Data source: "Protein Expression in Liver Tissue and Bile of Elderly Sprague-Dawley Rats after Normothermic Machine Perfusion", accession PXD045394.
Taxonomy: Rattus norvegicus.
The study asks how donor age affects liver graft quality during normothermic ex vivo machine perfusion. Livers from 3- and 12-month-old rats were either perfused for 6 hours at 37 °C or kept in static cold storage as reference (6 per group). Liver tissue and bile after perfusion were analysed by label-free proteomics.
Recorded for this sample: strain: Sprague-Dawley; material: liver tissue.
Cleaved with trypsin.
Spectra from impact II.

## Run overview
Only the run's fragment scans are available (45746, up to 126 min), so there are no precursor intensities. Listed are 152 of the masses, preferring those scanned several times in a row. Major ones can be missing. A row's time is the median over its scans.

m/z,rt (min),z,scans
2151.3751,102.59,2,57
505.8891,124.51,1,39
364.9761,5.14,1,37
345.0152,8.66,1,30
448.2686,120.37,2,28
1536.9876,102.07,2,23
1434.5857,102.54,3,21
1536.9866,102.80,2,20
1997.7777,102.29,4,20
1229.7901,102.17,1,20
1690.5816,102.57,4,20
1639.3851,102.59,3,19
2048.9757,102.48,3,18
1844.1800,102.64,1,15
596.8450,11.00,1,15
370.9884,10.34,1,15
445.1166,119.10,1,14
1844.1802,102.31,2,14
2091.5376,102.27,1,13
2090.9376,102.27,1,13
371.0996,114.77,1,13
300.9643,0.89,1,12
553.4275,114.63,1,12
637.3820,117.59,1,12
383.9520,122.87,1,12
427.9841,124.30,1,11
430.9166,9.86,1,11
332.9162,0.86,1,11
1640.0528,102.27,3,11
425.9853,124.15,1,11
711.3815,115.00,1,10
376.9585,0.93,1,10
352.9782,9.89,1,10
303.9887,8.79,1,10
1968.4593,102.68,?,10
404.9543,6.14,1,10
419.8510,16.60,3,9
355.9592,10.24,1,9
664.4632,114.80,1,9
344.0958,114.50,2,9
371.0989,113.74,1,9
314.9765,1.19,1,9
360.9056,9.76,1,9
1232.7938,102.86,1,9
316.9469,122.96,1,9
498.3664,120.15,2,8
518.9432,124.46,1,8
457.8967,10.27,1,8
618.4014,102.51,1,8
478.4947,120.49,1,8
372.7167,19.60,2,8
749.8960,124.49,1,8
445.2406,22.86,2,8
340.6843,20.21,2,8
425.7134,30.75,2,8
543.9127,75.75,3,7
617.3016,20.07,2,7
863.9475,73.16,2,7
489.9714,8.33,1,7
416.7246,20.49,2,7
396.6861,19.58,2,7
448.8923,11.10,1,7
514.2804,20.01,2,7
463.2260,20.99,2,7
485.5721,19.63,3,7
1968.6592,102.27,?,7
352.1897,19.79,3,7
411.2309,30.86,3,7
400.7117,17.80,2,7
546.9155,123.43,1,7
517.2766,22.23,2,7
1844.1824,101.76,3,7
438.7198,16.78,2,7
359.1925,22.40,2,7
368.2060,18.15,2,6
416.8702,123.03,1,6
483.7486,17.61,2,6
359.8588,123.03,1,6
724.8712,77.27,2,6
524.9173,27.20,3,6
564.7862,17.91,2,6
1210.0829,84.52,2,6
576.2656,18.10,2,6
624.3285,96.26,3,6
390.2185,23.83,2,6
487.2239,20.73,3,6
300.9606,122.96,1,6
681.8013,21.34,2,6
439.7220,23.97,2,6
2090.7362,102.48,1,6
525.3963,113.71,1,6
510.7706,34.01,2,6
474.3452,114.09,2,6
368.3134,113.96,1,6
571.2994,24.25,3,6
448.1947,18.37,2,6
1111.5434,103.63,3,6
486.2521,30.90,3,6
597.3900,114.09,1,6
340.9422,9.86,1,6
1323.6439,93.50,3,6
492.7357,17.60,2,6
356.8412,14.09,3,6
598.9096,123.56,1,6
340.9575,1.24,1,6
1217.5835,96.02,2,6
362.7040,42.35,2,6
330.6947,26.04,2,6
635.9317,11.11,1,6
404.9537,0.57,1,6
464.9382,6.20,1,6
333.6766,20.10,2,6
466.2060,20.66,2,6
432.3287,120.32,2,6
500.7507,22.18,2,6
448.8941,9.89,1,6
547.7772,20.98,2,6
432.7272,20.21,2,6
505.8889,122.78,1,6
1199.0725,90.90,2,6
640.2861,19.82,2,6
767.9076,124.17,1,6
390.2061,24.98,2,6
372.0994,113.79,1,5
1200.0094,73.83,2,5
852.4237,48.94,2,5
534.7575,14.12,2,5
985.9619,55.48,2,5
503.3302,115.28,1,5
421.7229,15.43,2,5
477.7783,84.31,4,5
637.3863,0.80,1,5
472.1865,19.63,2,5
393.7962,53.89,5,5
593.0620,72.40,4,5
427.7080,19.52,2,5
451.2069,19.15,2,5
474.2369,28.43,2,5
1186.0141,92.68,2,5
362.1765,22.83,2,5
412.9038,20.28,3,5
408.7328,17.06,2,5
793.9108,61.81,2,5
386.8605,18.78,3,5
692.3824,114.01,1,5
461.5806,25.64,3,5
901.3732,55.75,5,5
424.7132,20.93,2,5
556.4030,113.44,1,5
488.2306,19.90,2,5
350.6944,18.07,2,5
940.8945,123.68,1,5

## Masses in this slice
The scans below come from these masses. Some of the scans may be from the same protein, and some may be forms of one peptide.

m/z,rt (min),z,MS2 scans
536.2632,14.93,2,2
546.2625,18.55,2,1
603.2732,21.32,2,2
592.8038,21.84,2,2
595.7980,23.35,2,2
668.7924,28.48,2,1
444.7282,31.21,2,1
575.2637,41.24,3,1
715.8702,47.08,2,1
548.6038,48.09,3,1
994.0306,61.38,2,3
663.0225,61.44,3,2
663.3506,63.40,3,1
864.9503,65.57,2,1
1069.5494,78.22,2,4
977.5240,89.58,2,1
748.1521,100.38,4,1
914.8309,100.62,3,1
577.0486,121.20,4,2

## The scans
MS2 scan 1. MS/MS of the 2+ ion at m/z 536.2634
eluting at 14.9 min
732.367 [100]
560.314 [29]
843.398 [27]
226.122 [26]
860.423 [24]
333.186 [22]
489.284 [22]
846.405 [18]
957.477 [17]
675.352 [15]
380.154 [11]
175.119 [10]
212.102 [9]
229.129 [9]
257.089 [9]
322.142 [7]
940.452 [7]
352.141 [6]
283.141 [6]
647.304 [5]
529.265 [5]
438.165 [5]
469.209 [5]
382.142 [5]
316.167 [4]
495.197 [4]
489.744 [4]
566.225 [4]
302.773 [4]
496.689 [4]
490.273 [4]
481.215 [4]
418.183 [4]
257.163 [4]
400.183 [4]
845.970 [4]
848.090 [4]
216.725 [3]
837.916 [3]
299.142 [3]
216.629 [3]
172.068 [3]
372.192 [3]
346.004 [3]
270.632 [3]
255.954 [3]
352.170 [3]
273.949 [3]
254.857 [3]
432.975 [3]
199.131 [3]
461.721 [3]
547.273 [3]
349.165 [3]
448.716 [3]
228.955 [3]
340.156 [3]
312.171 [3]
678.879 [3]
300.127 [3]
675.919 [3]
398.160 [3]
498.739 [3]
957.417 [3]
Interpretation: GGPQGDAGVTGR 0.99
Protein: S-adenosylmethionine synthase isoform type-1 (Mat1a, P13444)
Explained peaks:
- y1, 175.119
- y3, 333.186
- y5, 489.284
- y6, 560.314
- y7, 675.352
- y8, 732.367
- y9, 860.423
- y10, 957.477
- b3, 212.102
- b4, 340.156
- y3-NH3, 316.167
- y9-NH3, 843.398
- y10-NH3, 940.452
- y11-H2O++, 498.739
- b5-NH3, 380.154
- b7-NH3, 566.225
- int. GPQ, 283.141

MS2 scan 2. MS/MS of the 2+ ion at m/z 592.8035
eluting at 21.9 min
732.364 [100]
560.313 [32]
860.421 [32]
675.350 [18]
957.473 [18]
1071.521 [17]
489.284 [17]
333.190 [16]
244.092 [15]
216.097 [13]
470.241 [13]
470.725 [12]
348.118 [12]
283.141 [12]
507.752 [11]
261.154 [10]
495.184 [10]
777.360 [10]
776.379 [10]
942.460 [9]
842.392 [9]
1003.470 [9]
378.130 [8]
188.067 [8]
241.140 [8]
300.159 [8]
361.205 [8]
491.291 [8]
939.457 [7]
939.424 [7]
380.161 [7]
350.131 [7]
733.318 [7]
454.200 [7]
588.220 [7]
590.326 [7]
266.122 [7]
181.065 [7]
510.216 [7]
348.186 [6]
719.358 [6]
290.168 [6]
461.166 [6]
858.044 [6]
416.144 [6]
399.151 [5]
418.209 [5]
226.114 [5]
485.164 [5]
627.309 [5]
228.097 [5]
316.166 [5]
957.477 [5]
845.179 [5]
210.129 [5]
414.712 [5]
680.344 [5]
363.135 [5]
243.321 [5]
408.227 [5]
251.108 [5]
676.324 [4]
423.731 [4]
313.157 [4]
Compared with scan 1, this peptide measures about 113.08 Da heavier. The peaks in common include scan 1's y3, y5, y6, y7, y8, y9 and y10.
Interpretation: IGGPQGDAGVTGR 0.99
Protein: S-adenosylmethionine synthase isoform type-1 (Mat1a, P13444)
Explained peaks:
- y3, 333.190
- y5, 489.284
- y6, 560.313
- y7, 675.350
- y8, 732.364
- y9, 860.421
- y10, 957.477
- y11++, 507.752
- y12, 1071.521
- y3-NH3, 316.166
- y10-H2O, 939.457
- y10-H2O++, 470.241
- y10-NH3++, 470.725
- int. GDA, 244.092
- int. GPQ, 283.141

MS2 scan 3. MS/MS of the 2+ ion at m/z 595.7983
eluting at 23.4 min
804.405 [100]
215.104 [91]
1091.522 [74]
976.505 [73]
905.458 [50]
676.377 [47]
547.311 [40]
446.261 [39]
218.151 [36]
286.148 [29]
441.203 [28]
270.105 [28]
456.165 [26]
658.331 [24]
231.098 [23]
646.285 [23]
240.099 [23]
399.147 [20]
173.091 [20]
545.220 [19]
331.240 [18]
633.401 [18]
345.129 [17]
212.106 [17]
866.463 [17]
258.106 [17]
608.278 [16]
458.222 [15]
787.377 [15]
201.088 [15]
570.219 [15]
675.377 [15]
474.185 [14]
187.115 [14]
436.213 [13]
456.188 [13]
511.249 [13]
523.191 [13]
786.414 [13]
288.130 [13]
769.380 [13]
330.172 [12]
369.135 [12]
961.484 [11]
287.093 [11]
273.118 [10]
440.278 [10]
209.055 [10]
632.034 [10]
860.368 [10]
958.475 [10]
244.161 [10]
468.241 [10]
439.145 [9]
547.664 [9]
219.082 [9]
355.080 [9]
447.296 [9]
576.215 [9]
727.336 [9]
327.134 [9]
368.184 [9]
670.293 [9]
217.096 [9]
Interpretation: VDATEQTDLAK 0.99
Protein: Protein disulfide-isomerase A4 (Pdia4, P38659)
Explained peaks:
- y2, 218.151
- y3, 331.240
- y4, 446.261
- y5, 547.311
- y6, 675.377
- y7, 804.405
- y8, 905.458
- y9, 976.505
- y10, 1091.522
- b2, 215.104
- b8, 860.368
- y6-NH3, 658.331
- y7-H2O, 786.414
- y7-NH3, 787.377
- y9-H2O, 958.475
- b7-H2O, 727.336
- int. TE, 231.098
- int. EQTD, 474.185

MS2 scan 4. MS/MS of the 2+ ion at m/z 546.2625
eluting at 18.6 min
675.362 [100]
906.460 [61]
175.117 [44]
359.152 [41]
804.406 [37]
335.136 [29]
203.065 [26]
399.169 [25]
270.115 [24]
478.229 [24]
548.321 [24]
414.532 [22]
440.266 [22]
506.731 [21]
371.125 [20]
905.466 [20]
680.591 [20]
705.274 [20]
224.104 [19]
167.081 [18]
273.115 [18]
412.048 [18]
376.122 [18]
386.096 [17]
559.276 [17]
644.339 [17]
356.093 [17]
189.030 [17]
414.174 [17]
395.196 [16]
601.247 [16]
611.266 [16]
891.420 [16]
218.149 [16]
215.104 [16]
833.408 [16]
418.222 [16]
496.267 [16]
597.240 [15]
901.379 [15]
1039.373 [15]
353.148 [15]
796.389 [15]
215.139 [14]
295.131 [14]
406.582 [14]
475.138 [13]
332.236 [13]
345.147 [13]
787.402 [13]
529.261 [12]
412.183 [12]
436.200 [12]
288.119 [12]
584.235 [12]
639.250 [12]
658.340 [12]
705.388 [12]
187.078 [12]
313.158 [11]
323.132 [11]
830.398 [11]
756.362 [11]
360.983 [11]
Against scan 3, this peptide measures about 99.07 Da lighter. Shared peaks include that scan's y2, y6, y7 and y8.
Interpretation: DATEQTDLAK 0.70
Protein: Protein disulfide-isomerase A4 (Pdia4, P38659), if the peptide is right
Explained peaks:
- y2, 218.149
- y6, 675.362
- y7, 804.406
- y8, 905.466
- b3, 288.119
- y6-NH3, 658.340

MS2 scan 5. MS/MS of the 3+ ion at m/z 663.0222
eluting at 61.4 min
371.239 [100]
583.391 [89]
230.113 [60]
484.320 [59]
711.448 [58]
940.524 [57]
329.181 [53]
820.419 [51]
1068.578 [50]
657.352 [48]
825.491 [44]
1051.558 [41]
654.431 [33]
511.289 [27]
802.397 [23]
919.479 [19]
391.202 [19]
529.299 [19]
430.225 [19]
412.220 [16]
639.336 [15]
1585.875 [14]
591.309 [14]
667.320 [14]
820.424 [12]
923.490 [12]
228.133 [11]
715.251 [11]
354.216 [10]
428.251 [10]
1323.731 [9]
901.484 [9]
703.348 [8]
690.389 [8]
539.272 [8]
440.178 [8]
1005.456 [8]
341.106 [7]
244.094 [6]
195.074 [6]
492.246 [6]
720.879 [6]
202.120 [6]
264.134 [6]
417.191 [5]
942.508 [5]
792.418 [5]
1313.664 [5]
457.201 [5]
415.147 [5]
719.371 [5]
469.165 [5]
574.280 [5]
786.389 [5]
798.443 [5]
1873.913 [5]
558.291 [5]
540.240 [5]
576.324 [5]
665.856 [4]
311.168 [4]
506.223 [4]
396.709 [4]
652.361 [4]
Interpretation: TQVTVQYVQDNGAVIPVR 0.99
Protein: S-adenosylmethionine synthase isoform type-1 (Mat1a, P13444)
Explained peaks:
- y3, 371.239
- y4, 484.320
- y5, 583.391
- y6, 654.431
- y7, 711.448
- y8, 825.491
- y9, 940.524
- y10, 1068.578
- y12++, 665.856
- b2, 230.113
- b3, 329.181
- b4, 430.225
- b5, 529.299
- b6, 657.352
- b7, 820.419
- b8, 919.479
- y3-NH3, 354.216
- y9-NH3, 923.490
- y10-NH3, 1051.558
- y12-NH3, 1313.664
- y13-H2O++, 720.879
- b3-H2O, 311.168
- b4-H2O, 412.220
- b5-H2O, 511.289
- b6-H2O, 639.336
- b7-H2O, 802.397
- b8-H2O, 901.484
- a2, 202.120
- a7, 792.418
- int. QV, 228.133
- int. QVTV, 428.251
- int. VQDN, 457.201
- int. TVQY, 492.246
- int. YVQD, 506.223

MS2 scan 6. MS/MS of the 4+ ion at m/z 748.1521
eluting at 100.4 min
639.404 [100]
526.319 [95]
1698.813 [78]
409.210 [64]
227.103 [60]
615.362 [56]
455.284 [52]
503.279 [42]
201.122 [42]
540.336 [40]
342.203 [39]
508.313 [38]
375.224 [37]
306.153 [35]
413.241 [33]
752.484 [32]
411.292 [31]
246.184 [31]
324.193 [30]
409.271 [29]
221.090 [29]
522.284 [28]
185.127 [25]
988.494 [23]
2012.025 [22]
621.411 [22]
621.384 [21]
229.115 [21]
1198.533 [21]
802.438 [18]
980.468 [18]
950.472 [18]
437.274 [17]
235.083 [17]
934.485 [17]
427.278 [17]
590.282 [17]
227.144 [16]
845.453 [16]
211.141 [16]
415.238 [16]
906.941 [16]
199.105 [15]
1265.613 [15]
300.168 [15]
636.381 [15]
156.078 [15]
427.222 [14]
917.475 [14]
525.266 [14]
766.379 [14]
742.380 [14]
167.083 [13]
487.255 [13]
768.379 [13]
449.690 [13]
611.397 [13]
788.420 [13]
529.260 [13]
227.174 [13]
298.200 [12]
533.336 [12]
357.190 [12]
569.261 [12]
Interpretation: EVLLALLPELSIPAHQNYADWLQEVK 0.99
Protein: Ribosome-binding protein 1 (Rrbp1, F1M853)
Explained peaks:
- y2, 246.184
- y3, 375.224
- y4, 503.279
- y6, 802.438
- y7, 917.475
- y8, 988.494
- y10, 1265.613
- y14, 1698.813
- y17, 2012.025
- b2, 229.115
- b3, 342.203
- b4, 455.284
- b5, 526.319
- b6, 639.404
- b7, 752.484
- y5-NH3++, 300.168
- b3-H2O, 324.193
- b4-H2O, 437.274
- b5-H2O, 508.313
- b6-H2O, 621.384
- a2, 201.122
- int. LA, 185.127
- int. PE-CO, 199.105
- int. LP, 211.141
- int. PE, 227.103
- int. LL, 227.174
- int. PAH, 306.153
- int. LLAL, 411.292

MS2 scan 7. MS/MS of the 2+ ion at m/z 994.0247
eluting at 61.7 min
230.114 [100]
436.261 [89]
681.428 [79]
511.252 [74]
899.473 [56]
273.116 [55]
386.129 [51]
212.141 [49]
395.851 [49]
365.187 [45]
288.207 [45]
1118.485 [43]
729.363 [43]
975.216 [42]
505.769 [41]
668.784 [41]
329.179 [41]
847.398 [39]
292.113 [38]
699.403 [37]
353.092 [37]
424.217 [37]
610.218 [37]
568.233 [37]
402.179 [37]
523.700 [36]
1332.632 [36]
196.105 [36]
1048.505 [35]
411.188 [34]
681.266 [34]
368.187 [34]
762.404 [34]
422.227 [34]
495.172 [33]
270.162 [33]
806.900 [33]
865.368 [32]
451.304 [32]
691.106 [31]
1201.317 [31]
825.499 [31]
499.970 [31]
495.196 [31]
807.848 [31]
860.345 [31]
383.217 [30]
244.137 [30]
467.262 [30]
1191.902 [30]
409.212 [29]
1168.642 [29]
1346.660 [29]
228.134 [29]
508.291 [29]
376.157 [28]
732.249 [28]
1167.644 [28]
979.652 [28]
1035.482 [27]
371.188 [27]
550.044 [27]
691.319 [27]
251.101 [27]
The same neutral mass as scan 5, at another charge and at about the same time. Recurring here: scan 5's b2, b3 and y8.
Interpretation: TQVTVQYVQDNGAVIPVR 0.60
Protein: S-adenosylmethionine synthase isoform type-1 (Mat1a, P13444), if the peptide is right
Explained peaks:
- y8, 825.499
- y11, 1167.644
- b2, 230.114
- b3, 329.179
- y11 13C, 1168.642

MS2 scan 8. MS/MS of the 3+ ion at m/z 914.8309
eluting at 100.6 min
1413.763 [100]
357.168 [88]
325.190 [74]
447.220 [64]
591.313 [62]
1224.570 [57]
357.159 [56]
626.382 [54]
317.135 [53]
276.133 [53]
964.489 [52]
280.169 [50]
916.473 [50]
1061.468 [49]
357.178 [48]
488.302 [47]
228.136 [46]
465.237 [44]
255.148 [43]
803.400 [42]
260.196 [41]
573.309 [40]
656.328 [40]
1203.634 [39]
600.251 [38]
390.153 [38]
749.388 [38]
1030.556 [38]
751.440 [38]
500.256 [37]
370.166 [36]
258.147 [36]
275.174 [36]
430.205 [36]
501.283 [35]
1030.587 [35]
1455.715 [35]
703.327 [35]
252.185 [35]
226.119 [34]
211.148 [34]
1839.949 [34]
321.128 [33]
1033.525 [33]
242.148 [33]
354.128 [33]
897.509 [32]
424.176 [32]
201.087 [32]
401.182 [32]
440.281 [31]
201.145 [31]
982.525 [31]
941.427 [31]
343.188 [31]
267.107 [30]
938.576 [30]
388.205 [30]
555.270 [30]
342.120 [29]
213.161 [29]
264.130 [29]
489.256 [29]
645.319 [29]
Interpretation: VLVQVSYAIGVAEPLSISIFTYGTSK 0.90
Protein: S-adenosylmethionine synthase isoform type-1 (Mat1a, P13444)
Explained peaks:
- y5, 555.270
- y6, 656.328
- y7, 803.400
- y8, 916.473
- y11, 1203.634
- y13, 1413.763
- b2, 213.161
- b4, 440.281
- b6, 626.382
- b10, 1030.587

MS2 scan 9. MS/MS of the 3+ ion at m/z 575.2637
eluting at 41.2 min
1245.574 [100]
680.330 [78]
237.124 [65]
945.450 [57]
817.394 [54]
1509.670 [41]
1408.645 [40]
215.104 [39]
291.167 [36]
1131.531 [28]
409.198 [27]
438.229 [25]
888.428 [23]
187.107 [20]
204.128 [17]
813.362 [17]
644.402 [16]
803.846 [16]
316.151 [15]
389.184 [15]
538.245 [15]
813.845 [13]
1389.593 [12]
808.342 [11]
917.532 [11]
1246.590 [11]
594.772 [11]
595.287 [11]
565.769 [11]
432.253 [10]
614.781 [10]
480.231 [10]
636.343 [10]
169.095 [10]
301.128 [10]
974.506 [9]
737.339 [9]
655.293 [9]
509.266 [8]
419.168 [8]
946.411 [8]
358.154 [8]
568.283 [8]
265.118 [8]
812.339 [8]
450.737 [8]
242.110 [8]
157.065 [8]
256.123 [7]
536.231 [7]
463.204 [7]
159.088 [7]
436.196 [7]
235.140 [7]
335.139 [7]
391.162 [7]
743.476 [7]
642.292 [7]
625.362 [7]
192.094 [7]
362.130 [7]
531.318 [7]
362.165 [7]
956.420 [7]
Interpretation: VDTYGGWGAHGGGAFSGK 0.99
Protein: S-adenosylmethionine synthase isoform type-1 (Mat1a, P13444) (or a close relative)
Explained peaks:
- y3, 291.167
- y4, 438.229
- y5, 509.266
- y8, 680.330
- y9, 817.394
- y9++, 409.198
- y10, 888.428
- y11, 945.450
- y12, 1131.531
- y13++, 594.772
- y14, 1245.574
- y15, 1408.645
- y16, 1509.670
- b2, 215.104
- b3, 316.151
- b5, 536.231
- y14-NH3++, 614.781
- y17-H2O++, 803.846
- a2, 187.107
- int. TY-CO, 237.124
- int. TY, 265.118
- int. GGW, 301.128

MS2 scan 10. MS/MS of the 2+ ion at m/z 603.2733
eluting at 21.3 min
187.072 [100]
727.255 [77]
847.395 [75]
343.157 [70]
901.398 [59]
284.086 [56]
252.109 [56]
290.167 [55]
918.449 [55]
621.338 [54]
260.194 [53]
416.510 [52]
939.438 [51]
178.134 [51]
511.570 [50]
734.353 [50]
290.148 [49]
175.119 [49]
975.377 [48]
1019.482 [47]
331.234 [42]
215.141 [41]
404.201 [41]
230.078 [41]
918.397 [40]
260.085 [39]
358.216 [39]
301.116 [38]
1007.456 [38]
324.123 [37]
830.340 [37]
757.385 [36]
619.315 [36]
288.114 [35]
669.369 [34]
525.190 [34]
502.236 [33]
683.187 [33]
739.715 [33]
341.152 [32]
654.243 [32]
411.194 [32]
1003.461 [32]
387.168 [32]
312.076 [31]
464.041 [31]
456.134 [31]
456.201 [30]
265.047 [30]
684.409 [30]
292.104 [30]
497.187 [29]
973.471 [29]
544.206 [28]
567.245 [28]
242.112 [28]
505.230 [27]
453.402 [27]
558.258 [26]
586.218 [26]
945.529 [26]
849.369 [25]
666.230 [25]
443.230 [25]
Interpretation: DATANDITNDR 0.98
Protein: Protein disulfide-isomerase A4 (Pdia4, P38659)
Explained peaks:
- y1, 175.119
- y2, 290.148
- y4, 505.230
- y7, 847.395
- y9, 1019.482
- b2, 187.072
- b3, 288.114
- y3-NH3, 387.168
- y8-NH3, 901.398
- b4-H2O, 341.152

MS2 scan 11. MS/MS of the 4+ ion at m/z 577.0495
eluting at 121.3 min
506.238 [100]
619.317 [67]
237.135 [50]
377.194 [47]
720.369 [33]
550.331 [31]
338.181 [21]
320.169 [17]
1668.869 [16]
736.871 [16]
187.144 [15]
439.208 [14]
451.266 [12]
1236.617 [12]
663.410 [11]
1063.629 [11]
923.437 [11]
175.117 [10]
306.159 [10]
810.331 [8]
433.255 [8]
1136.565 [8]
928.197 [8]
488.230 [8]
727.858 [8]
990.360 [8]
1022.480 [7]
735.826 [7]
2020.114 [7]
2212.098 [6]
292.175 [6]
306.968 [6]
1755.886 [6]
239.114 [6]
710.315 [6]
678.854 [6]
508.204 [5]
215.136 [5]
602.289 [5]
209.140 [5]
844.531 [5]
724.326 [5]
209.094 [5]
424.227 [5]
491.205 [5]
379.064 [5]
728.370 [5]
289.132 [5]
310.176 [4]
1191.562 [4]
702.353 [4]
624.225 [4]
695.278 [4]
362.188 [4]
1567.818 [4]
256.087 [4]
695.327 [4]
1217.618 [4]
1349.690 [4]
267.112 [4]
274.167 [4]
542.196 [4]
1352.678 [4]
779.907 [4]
Interpretation: VHTIVISVQHNEDITLEAMR 0.99
Protein: S-adenosylmethionine synthase isoform type-1 (Mat1a, P13444)
Explained peaks:
- y1, 175.117
- y2, 306.159
- y3, 377.194
- y4, 506.238
- y5, 619.317
- y6, 720.369
- y10, 1191.562
- y15, 1755.886
- b2, 237.135
- b3, 338.181
- b4, 451.266
- b5, 550.331
- b6, 663.410
- b13++, 736.871
- y2-NH3, 289.132
- y4-H2O, 488.230
- y5-NH3, 602.289
- y6-H2O, 702.353
- b3-H2O, 320.169
- b4-H2O, 433.255
- b13-NH3++, 728.370
- b14-H2O, 1567.818
- b15-H2O, 1668.869
- a2, 209.140
- int. TI-CO, 187.144
- int. TI, 215.136
- int. HT, 239.114

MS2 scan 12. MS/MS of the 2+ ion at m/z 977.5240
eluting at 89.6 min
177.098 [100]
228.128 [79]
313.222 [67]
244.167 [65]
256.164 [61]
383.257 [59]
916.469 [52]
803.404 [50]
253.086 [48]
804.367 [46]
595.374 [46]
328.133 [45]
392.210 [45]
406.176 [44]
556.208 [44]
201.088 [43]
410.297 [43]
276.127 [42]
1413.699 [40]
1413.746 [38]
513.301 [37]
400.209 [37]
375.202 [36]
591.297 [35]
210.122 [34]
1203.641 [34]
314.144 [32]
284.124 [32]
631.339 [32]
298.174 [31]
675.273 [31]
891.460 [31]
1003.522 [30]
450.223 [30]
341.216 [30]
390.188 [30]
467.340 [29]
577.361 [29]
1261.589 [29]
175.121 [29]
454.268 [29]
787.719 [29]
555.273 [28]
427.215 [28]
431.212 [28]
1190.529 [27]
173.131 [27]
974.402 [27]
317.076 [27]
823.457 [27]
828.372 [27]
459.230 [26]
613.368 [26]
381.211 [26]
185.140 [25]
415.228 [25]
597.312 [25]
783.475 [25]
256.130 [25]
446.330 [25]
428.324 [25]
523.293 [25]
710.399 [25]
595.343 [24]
Against scan 8, the neutral mass is about 788.44 Da lighter. Shared peaks include that scan's y5, y8 and y13.
Interpretation: AIGVAEPLSISIFTYGTSK 0.90
Protein: S-adenosylmethionine synthase isoform type-1 (Mat1a, P13444)
Explained peaks:
- y4, 392.210
- y5, 555.273
- y8, 916.469
- y13, 1413.746
- b4, 341.216
- b6-H2O, 523.293
- a4, 313.222

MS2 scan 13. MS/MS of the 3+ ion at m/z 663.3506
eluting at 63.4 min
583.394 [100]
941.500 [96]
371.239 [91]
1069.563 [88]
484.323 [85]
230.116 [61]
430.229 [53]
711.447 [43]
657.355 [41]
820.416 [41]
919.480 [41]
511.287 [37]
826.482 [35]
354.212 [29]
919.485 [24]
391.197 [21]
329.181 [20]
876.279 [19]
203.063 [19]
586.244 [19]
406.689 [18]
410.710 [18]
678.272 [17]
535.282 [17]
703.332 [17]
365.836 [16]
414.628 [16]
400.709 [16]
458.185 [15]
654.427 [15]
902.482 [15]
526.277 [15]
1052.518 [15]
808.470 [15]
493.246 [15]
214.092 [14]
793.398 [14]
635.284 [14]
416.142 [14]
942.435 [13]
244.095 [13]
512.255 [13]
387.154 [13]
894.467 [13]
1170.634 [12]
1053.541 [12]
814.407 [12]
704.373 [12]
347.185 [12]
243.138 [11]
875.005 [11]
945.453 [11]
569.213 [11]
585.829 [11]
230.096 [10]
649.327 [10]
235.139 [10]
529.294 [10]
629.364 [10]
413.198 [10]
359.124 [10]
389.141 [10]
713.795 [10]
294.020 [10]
Relative to scan 5, the neutral mass is about 0.99 Da heavier. The peaks in common include scan 5's b6, b7, b8, y3, y4, y5, y6 and y7. Shifted by that mass: scan 5's y8 to 826.482, y9 to 941.500, y10 to 1069.563.
Interpretation: TQVTVQYVQDN(deam)GAVIPVR 0.99
Protein: S-adenosylmethionine synthase isoform type-1 (Mat1a, P13444)
Explained peaks:
- y3, 371.239
- y4, 484.323
- y5, 583.394
- y6, 654.427
- y7, 711.447
- y8, 826.482
- y9, 941.500
- y10, 1069.563
- y10++, 535.282
- b2, 230.116
- b3, 329.181
- b4, 430.229
- b5, 529.294
- b6, 657.355
- b7, 820.416
- b8, 919.485
- y3-NH3, 354.212
- y10-H2O++, 526.277
- b4-NH3, 413.198
- b5-H2O, 511.287
- a6, 629.364
- int. VQY, 391.197
- int. QDN(deam)G, 416.142
- int. VQDN(deam), 458.185

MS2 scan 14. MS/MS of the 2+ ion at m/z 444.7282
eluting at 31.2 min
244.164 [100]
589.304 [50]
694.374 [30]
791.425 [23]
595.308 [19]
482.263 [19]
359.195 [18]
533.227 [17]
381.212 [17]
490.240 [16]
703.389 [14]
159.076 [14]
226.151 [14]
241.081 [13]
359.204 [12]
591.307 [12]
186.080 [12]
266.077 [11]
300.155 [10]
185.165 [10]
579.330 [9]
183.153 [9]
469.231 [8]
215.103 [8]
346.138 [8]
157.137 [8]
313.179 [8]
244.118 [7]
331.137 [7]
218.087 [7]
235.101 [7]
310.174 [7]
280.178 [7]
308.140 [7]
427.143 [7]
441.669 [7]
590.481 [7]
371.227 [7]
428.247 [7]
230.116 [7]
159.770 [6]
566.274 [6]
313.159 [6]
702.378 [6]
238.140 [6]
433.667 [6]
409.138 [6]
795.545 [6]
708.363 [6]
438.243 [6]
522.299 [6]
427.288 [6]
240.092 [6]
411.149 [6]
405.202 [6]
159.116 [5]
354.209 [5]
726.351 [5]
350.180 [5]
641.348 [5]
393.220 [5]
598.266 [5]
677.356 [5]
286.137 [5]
Interpretation: DAIVMDPK 0.99
Protein: Protein disulfide-isomerase A4 (Pdia4, P38659)
Explained peaks:
- y2, 244.164
- y3, 359.195
- y4, 490.240
- y5, 589.304
- y6, 702.378
- b3, 300.155
- b4-H2O, 381.212
- a2, 159.076

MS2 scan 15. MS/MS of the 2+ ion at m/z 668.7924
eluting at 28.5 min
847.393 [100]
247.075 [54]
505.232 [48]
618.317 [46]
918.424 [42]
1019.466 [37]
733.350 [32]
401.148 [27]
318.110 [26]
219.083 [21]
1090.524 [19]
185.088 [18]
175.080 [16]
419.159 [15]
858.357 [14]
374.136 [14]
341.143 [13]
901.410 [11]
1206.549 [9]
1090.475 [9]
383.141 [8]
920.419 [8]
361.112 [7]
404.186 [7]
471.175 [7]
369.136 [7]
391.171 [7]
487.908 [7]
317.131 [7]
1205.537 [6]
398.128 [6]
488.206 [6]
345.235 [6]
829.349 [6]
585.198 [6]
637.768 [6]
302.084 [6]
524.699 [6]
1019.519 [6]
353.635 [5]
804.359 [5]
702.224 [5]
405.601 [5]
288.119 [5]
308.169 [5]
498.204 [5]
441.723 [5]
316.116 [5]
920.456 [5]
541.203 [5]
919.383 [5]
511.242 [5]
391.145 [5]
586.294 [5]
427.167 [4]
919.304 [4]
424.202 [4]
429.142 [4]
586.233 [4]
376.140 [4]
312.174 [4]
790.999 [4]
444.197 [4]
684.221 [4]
Compared with scan 10, this peptide measures about 131.04 Da heavier. Recurring here: that scan's y4, y7 and y9. Moved by the same mass: scan 10's b2 to 318.110 (b3 here), b3 to 419.159 (b4 here).
Interpretation: MDATANDITNDR 0.99
Protein: Protein disulfide-isomerase A4 (Pdia4, P38659)
Explained peaks:
- y3, 404.186
- y4, 505.232
- y5, 618.317
- y6, 733.350
- y7, 847.393
- y7++, 424.202
- y8, 918.424
- y9, 1019.466
- y10, 1090.524
- y11, 1205.537
- b2, 247.075
- b3, 318.110
- b4, 419.159
- y4-NH3, 488.206
- y8-NH3, 901.410
- b4-H2O, 401.148
- b6-H2O, 586.233
- a2, 219.083
- int. DAT, 288.119
- y11 13C, 1206.549

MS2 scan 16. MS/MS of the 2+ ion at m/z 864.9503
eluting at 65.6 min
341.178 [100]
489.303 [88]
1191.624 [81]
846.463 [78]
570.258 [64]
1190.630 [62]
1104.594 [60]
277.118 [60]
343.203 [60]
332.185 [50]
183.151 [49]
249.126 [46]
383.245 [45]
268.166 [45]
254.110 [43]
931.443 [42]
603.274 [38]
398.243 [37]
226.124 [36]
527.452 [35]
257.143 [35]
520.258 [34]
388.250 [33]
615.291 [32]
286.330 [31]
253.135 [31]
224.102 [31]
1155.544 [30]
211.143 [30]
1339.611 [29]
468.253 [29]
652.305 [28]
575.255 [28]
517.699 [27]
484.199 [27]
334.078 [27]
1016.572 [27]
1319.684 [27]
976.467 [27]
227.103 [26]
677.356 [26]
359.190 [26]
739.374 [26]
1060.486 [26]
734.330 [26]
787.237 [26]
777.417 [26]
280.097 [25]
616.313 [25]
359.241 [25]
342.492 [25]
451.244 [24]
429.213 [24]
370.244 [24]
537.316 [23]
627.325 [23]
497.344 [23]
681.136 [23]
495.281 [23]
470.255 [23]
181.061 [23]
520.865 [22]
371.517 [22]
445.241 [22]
Interpretation: AAGPLESSGIEEVTQLK 0.90
Protein: Ribosome-binding protein 1 (Rrbp1, F1M853)
Explained peaks:
- y3, 388.250
- y4, 489.303
- y7, 846.463
- y9, 1016.572
- y11, 1190.630
- y12, 1319.684
- y3-H2O, 370.244
- y11 13C, 1191.624

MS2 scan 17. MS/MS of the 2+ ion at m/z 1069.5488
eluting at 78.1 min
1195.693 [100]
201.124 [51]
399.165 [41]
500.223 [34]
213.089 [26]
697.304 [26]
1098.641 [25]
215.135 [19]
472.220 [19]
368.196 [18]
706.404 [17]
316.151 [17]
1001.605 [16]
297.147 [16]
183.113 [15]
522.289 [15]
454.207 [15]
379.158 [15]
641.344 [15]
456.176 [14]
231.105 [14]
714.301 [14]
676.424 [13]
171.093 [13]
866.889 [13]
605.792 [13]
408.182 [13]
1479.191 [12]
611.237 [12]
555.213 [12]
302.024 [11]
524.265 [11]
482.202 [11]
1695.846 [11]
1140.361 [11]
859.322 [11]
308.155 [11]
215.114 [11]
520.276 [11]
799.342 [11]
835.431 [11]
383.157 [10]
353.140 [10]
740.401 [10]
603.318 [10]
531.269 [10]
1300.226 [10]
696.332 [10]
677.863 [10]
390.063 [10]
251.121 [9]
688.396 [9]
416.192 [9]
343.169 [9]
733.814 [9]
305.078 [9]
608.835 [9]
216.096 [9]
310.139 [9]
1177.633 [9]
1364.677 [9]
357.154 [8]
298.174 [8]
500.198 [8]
Interpretation: EVSQPDWTPPPEVTLTLTK 0.90
Protein: Protein disulfide-isomerase A4 (Pdia4, P38659)
Explained peaks:
- y6, 676.424
- y10, 1098.641
- y11, 1195.693
- b3, 316.151
- a2, 201.124
- int. PDW, 399.165
- int. PPPEV, 520.276

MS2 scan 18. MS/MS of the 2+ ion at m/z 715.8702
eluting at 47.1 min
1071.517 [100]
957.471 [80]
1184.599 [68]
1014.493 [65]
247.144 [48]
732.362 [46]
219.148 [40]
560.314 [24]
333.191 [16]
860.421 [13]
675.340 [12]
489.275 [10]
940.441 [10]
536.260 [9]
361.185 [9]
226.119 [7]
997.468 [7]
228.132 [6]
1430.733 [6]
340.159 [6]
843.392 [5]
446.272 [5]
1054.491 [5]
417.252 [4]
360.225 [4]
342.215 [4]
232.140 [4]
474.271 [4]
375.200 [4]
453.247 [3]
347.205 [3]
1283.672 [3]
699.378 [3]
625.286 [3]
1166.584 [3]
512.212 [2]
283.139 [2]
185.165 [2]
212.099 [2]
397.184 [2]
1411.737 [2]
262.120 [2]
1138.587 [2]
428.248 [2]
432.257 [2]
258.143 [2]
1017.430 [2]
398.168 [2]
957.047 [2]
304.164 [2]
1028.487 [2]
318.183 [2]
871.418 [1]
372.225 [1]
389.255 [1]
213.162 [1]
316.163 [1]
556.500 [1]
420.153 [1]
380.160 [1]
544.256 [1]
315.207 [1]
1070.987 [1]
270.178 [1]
Relative to scan 2, this peptide measures about 246.13 Da heavier. Shared peaks include that scan's y3, y5, y6, y7, y8, y9, y10 and y12.
Interpretation: FVIGGPQGDAGVTGR 0.99
Protein: S-adenosylmethionine synthase isoform type-1 (Mat1a, P13444)
Explained peaks:
- y2, 232.140
- y3, 333.191
- y4, 432.257
- y5, 489.275
- y6, 560.314
- y7, 675.340
- y8, 732.362
- y9, 860.421
- y10, 957.471
- y11, 1014.493
- y12, 1071.517
- y12++, 536.260
- y13, 1184.599
- y14, 1283.672
- b2, 247.144
- b3, 360.225
- b4, 417.252
- b5, 474.271
- b7, 699.378
- y3-NH3, 316.163
- y9-NH3, 843.392
- y10-NH3, 940.441
- y11-NH3, 997.468
- y12-NH3, 1054.491
- y13-H2O, 1166.584
- b3-H2O, 342.215
- a2, 219.148
- a4, 389.255
- a5, 446.272
- parent, 1430.733
- int. PQ, 226.119
- int. IGG, 228.132
- int. GVT, 258.143
- int. GPQ, 283.139
- int. GGPQ, 340.159
- int. PQGD, 398.168

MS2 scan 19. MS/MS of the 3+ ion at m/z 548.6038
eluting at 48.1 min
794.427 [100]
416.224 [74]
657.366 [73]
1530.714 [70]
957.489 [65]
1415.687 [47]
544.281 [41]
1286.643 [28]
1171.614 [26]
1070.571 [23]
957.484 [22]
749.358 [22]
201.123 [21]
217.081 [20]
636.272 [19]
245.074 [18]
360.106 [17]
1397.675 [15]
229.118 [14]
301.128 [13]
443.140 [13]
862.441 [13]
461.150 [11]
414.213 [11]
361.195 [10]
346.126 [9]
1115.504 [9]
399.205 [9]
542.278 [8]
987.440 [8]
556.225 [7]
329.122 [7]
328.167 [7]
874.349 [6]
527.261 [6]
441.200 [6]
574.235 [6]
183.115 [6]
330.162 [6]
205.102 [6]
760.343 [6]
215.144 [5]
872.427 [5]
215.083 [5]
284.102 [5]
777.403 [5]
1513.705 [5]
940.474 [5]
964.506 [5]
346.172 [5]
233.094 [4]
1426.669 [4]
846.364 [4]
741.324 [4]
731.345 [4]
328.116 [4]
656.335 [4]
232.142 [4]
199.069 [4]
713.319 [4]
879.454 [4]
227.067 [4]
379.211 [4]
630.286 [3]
Interpretation: LDEDTIYHLQPSGR 0.99
Protein: S-adenosylmethionine synthase isoform type-1 (Mat1a, P13444) (or a close relative)
Explained peaks:
- y2, 232.142
- y4, 416.224
- y5, 544.281
- y6, 657.366
- y7, 794.427
- y8, 957.489
- y9, 1070.571
- y10, 1171.614
- y11, 1286.643
- y12, 1415.687
- y13, 1530.714
- b2, 229.118
- b5, 574.235
- b8, 987.440
- y5-NH3, 527.261
- y7-NH3, 777.403
- y12-H2O, 1397.675
- y13-NH3, 1513.705
- b5-H2O, 556.225
- a2, 201.123
- a3, 330.162
- int. DT-H2O, 199.069
- int. DT, 217.081
- int. DE-H2O, 227.067
- int. DE, 245.074
- int. YH, 301.128
- int. EDT, 346.126
- int. HLQ, 379.211
- int. IYH, 414.213
- int. DEDT, 461.150

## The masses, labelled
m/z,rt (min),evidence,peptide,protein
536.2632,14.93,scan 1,GGPQGDAGVTGR,Mat1a
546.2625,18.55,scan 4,DATEQTDLAK (uncertain),"Pdia4, if the peptide is right"
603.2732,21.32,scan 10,DATANDITNDR,Pdia4
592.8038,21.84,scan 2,IGGPQGDAGVTGR,Mat1a
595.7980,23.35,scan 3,VDATEQTDLAK,Pdia4
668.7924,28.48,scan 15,MDATANDITNDR,Pdia4
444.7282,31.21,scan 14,DAIVMDPK,Pdia4
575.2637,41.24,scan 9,VDTYGGWGAHGGGAFSGK,Mat1a (or a close relative)
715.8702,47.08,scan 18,FVIGGPQGDAGVTGR,Mat1a
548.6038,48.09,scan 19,LDEDTIYHLQPSGR,Mat1a (or a close relative)
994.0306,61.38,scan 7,TQVTVQYVQDNGAVIPVR (uncertain),"Mat1a, if the peptide is right"
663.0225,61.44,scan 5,TQVTVQYVQDNGAVIPVR,Mat1a
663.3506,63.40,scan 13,TQVTVQYVQDN(deam)GAVIPVR,Mat1a
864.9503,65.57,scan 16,AAGPLESSGIEEVTQLK,Rrbp1
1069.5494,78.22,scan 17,EVSQPDWTPPPEVTLTLTK,Pdia4
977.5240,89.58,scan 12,AIGVAEPLSISIFTYGTSK,Mat1a
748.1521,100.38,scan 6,EVLLALLPELSIPAHQNYADWLQEVK,Rrbp1
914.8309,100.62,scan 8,VLVQVSYAIGVAEPLSISIFTYGTSK,Mat1a
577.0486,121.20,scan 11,VHTIVISVQHNEDITLEAMR,Mat1a

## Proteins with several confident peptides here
- Scans 1, 2, 5, 8, 9, 11, 12, 13, 18 and 19: 9 peptides of S-adenosylmethionine synthase isoform type-1 (Mat1a, P13444). These scans cover residues 183-220, 237-265, 269-286 and 315-340 of its 397 residues. 2 of the peptides could also come from a close relative. Scan 7 may belong here too.
- Scans 3, 10, 14, 15 and 17: 5 peptides of Protein disulfide-isomerase A4 (Pdia4, P38659). These scans cover residues 164-182, 233-243, 534-541 and 581-592 of its 643 residues. Scan 4 may belong here too.
- Scans 6 and 16: 2 peptides of Ribosome-binding protein 1 (Rrbp1, F1M853). These scans cover residues 1112-1137 and 1377-1393 of its 1453 residues.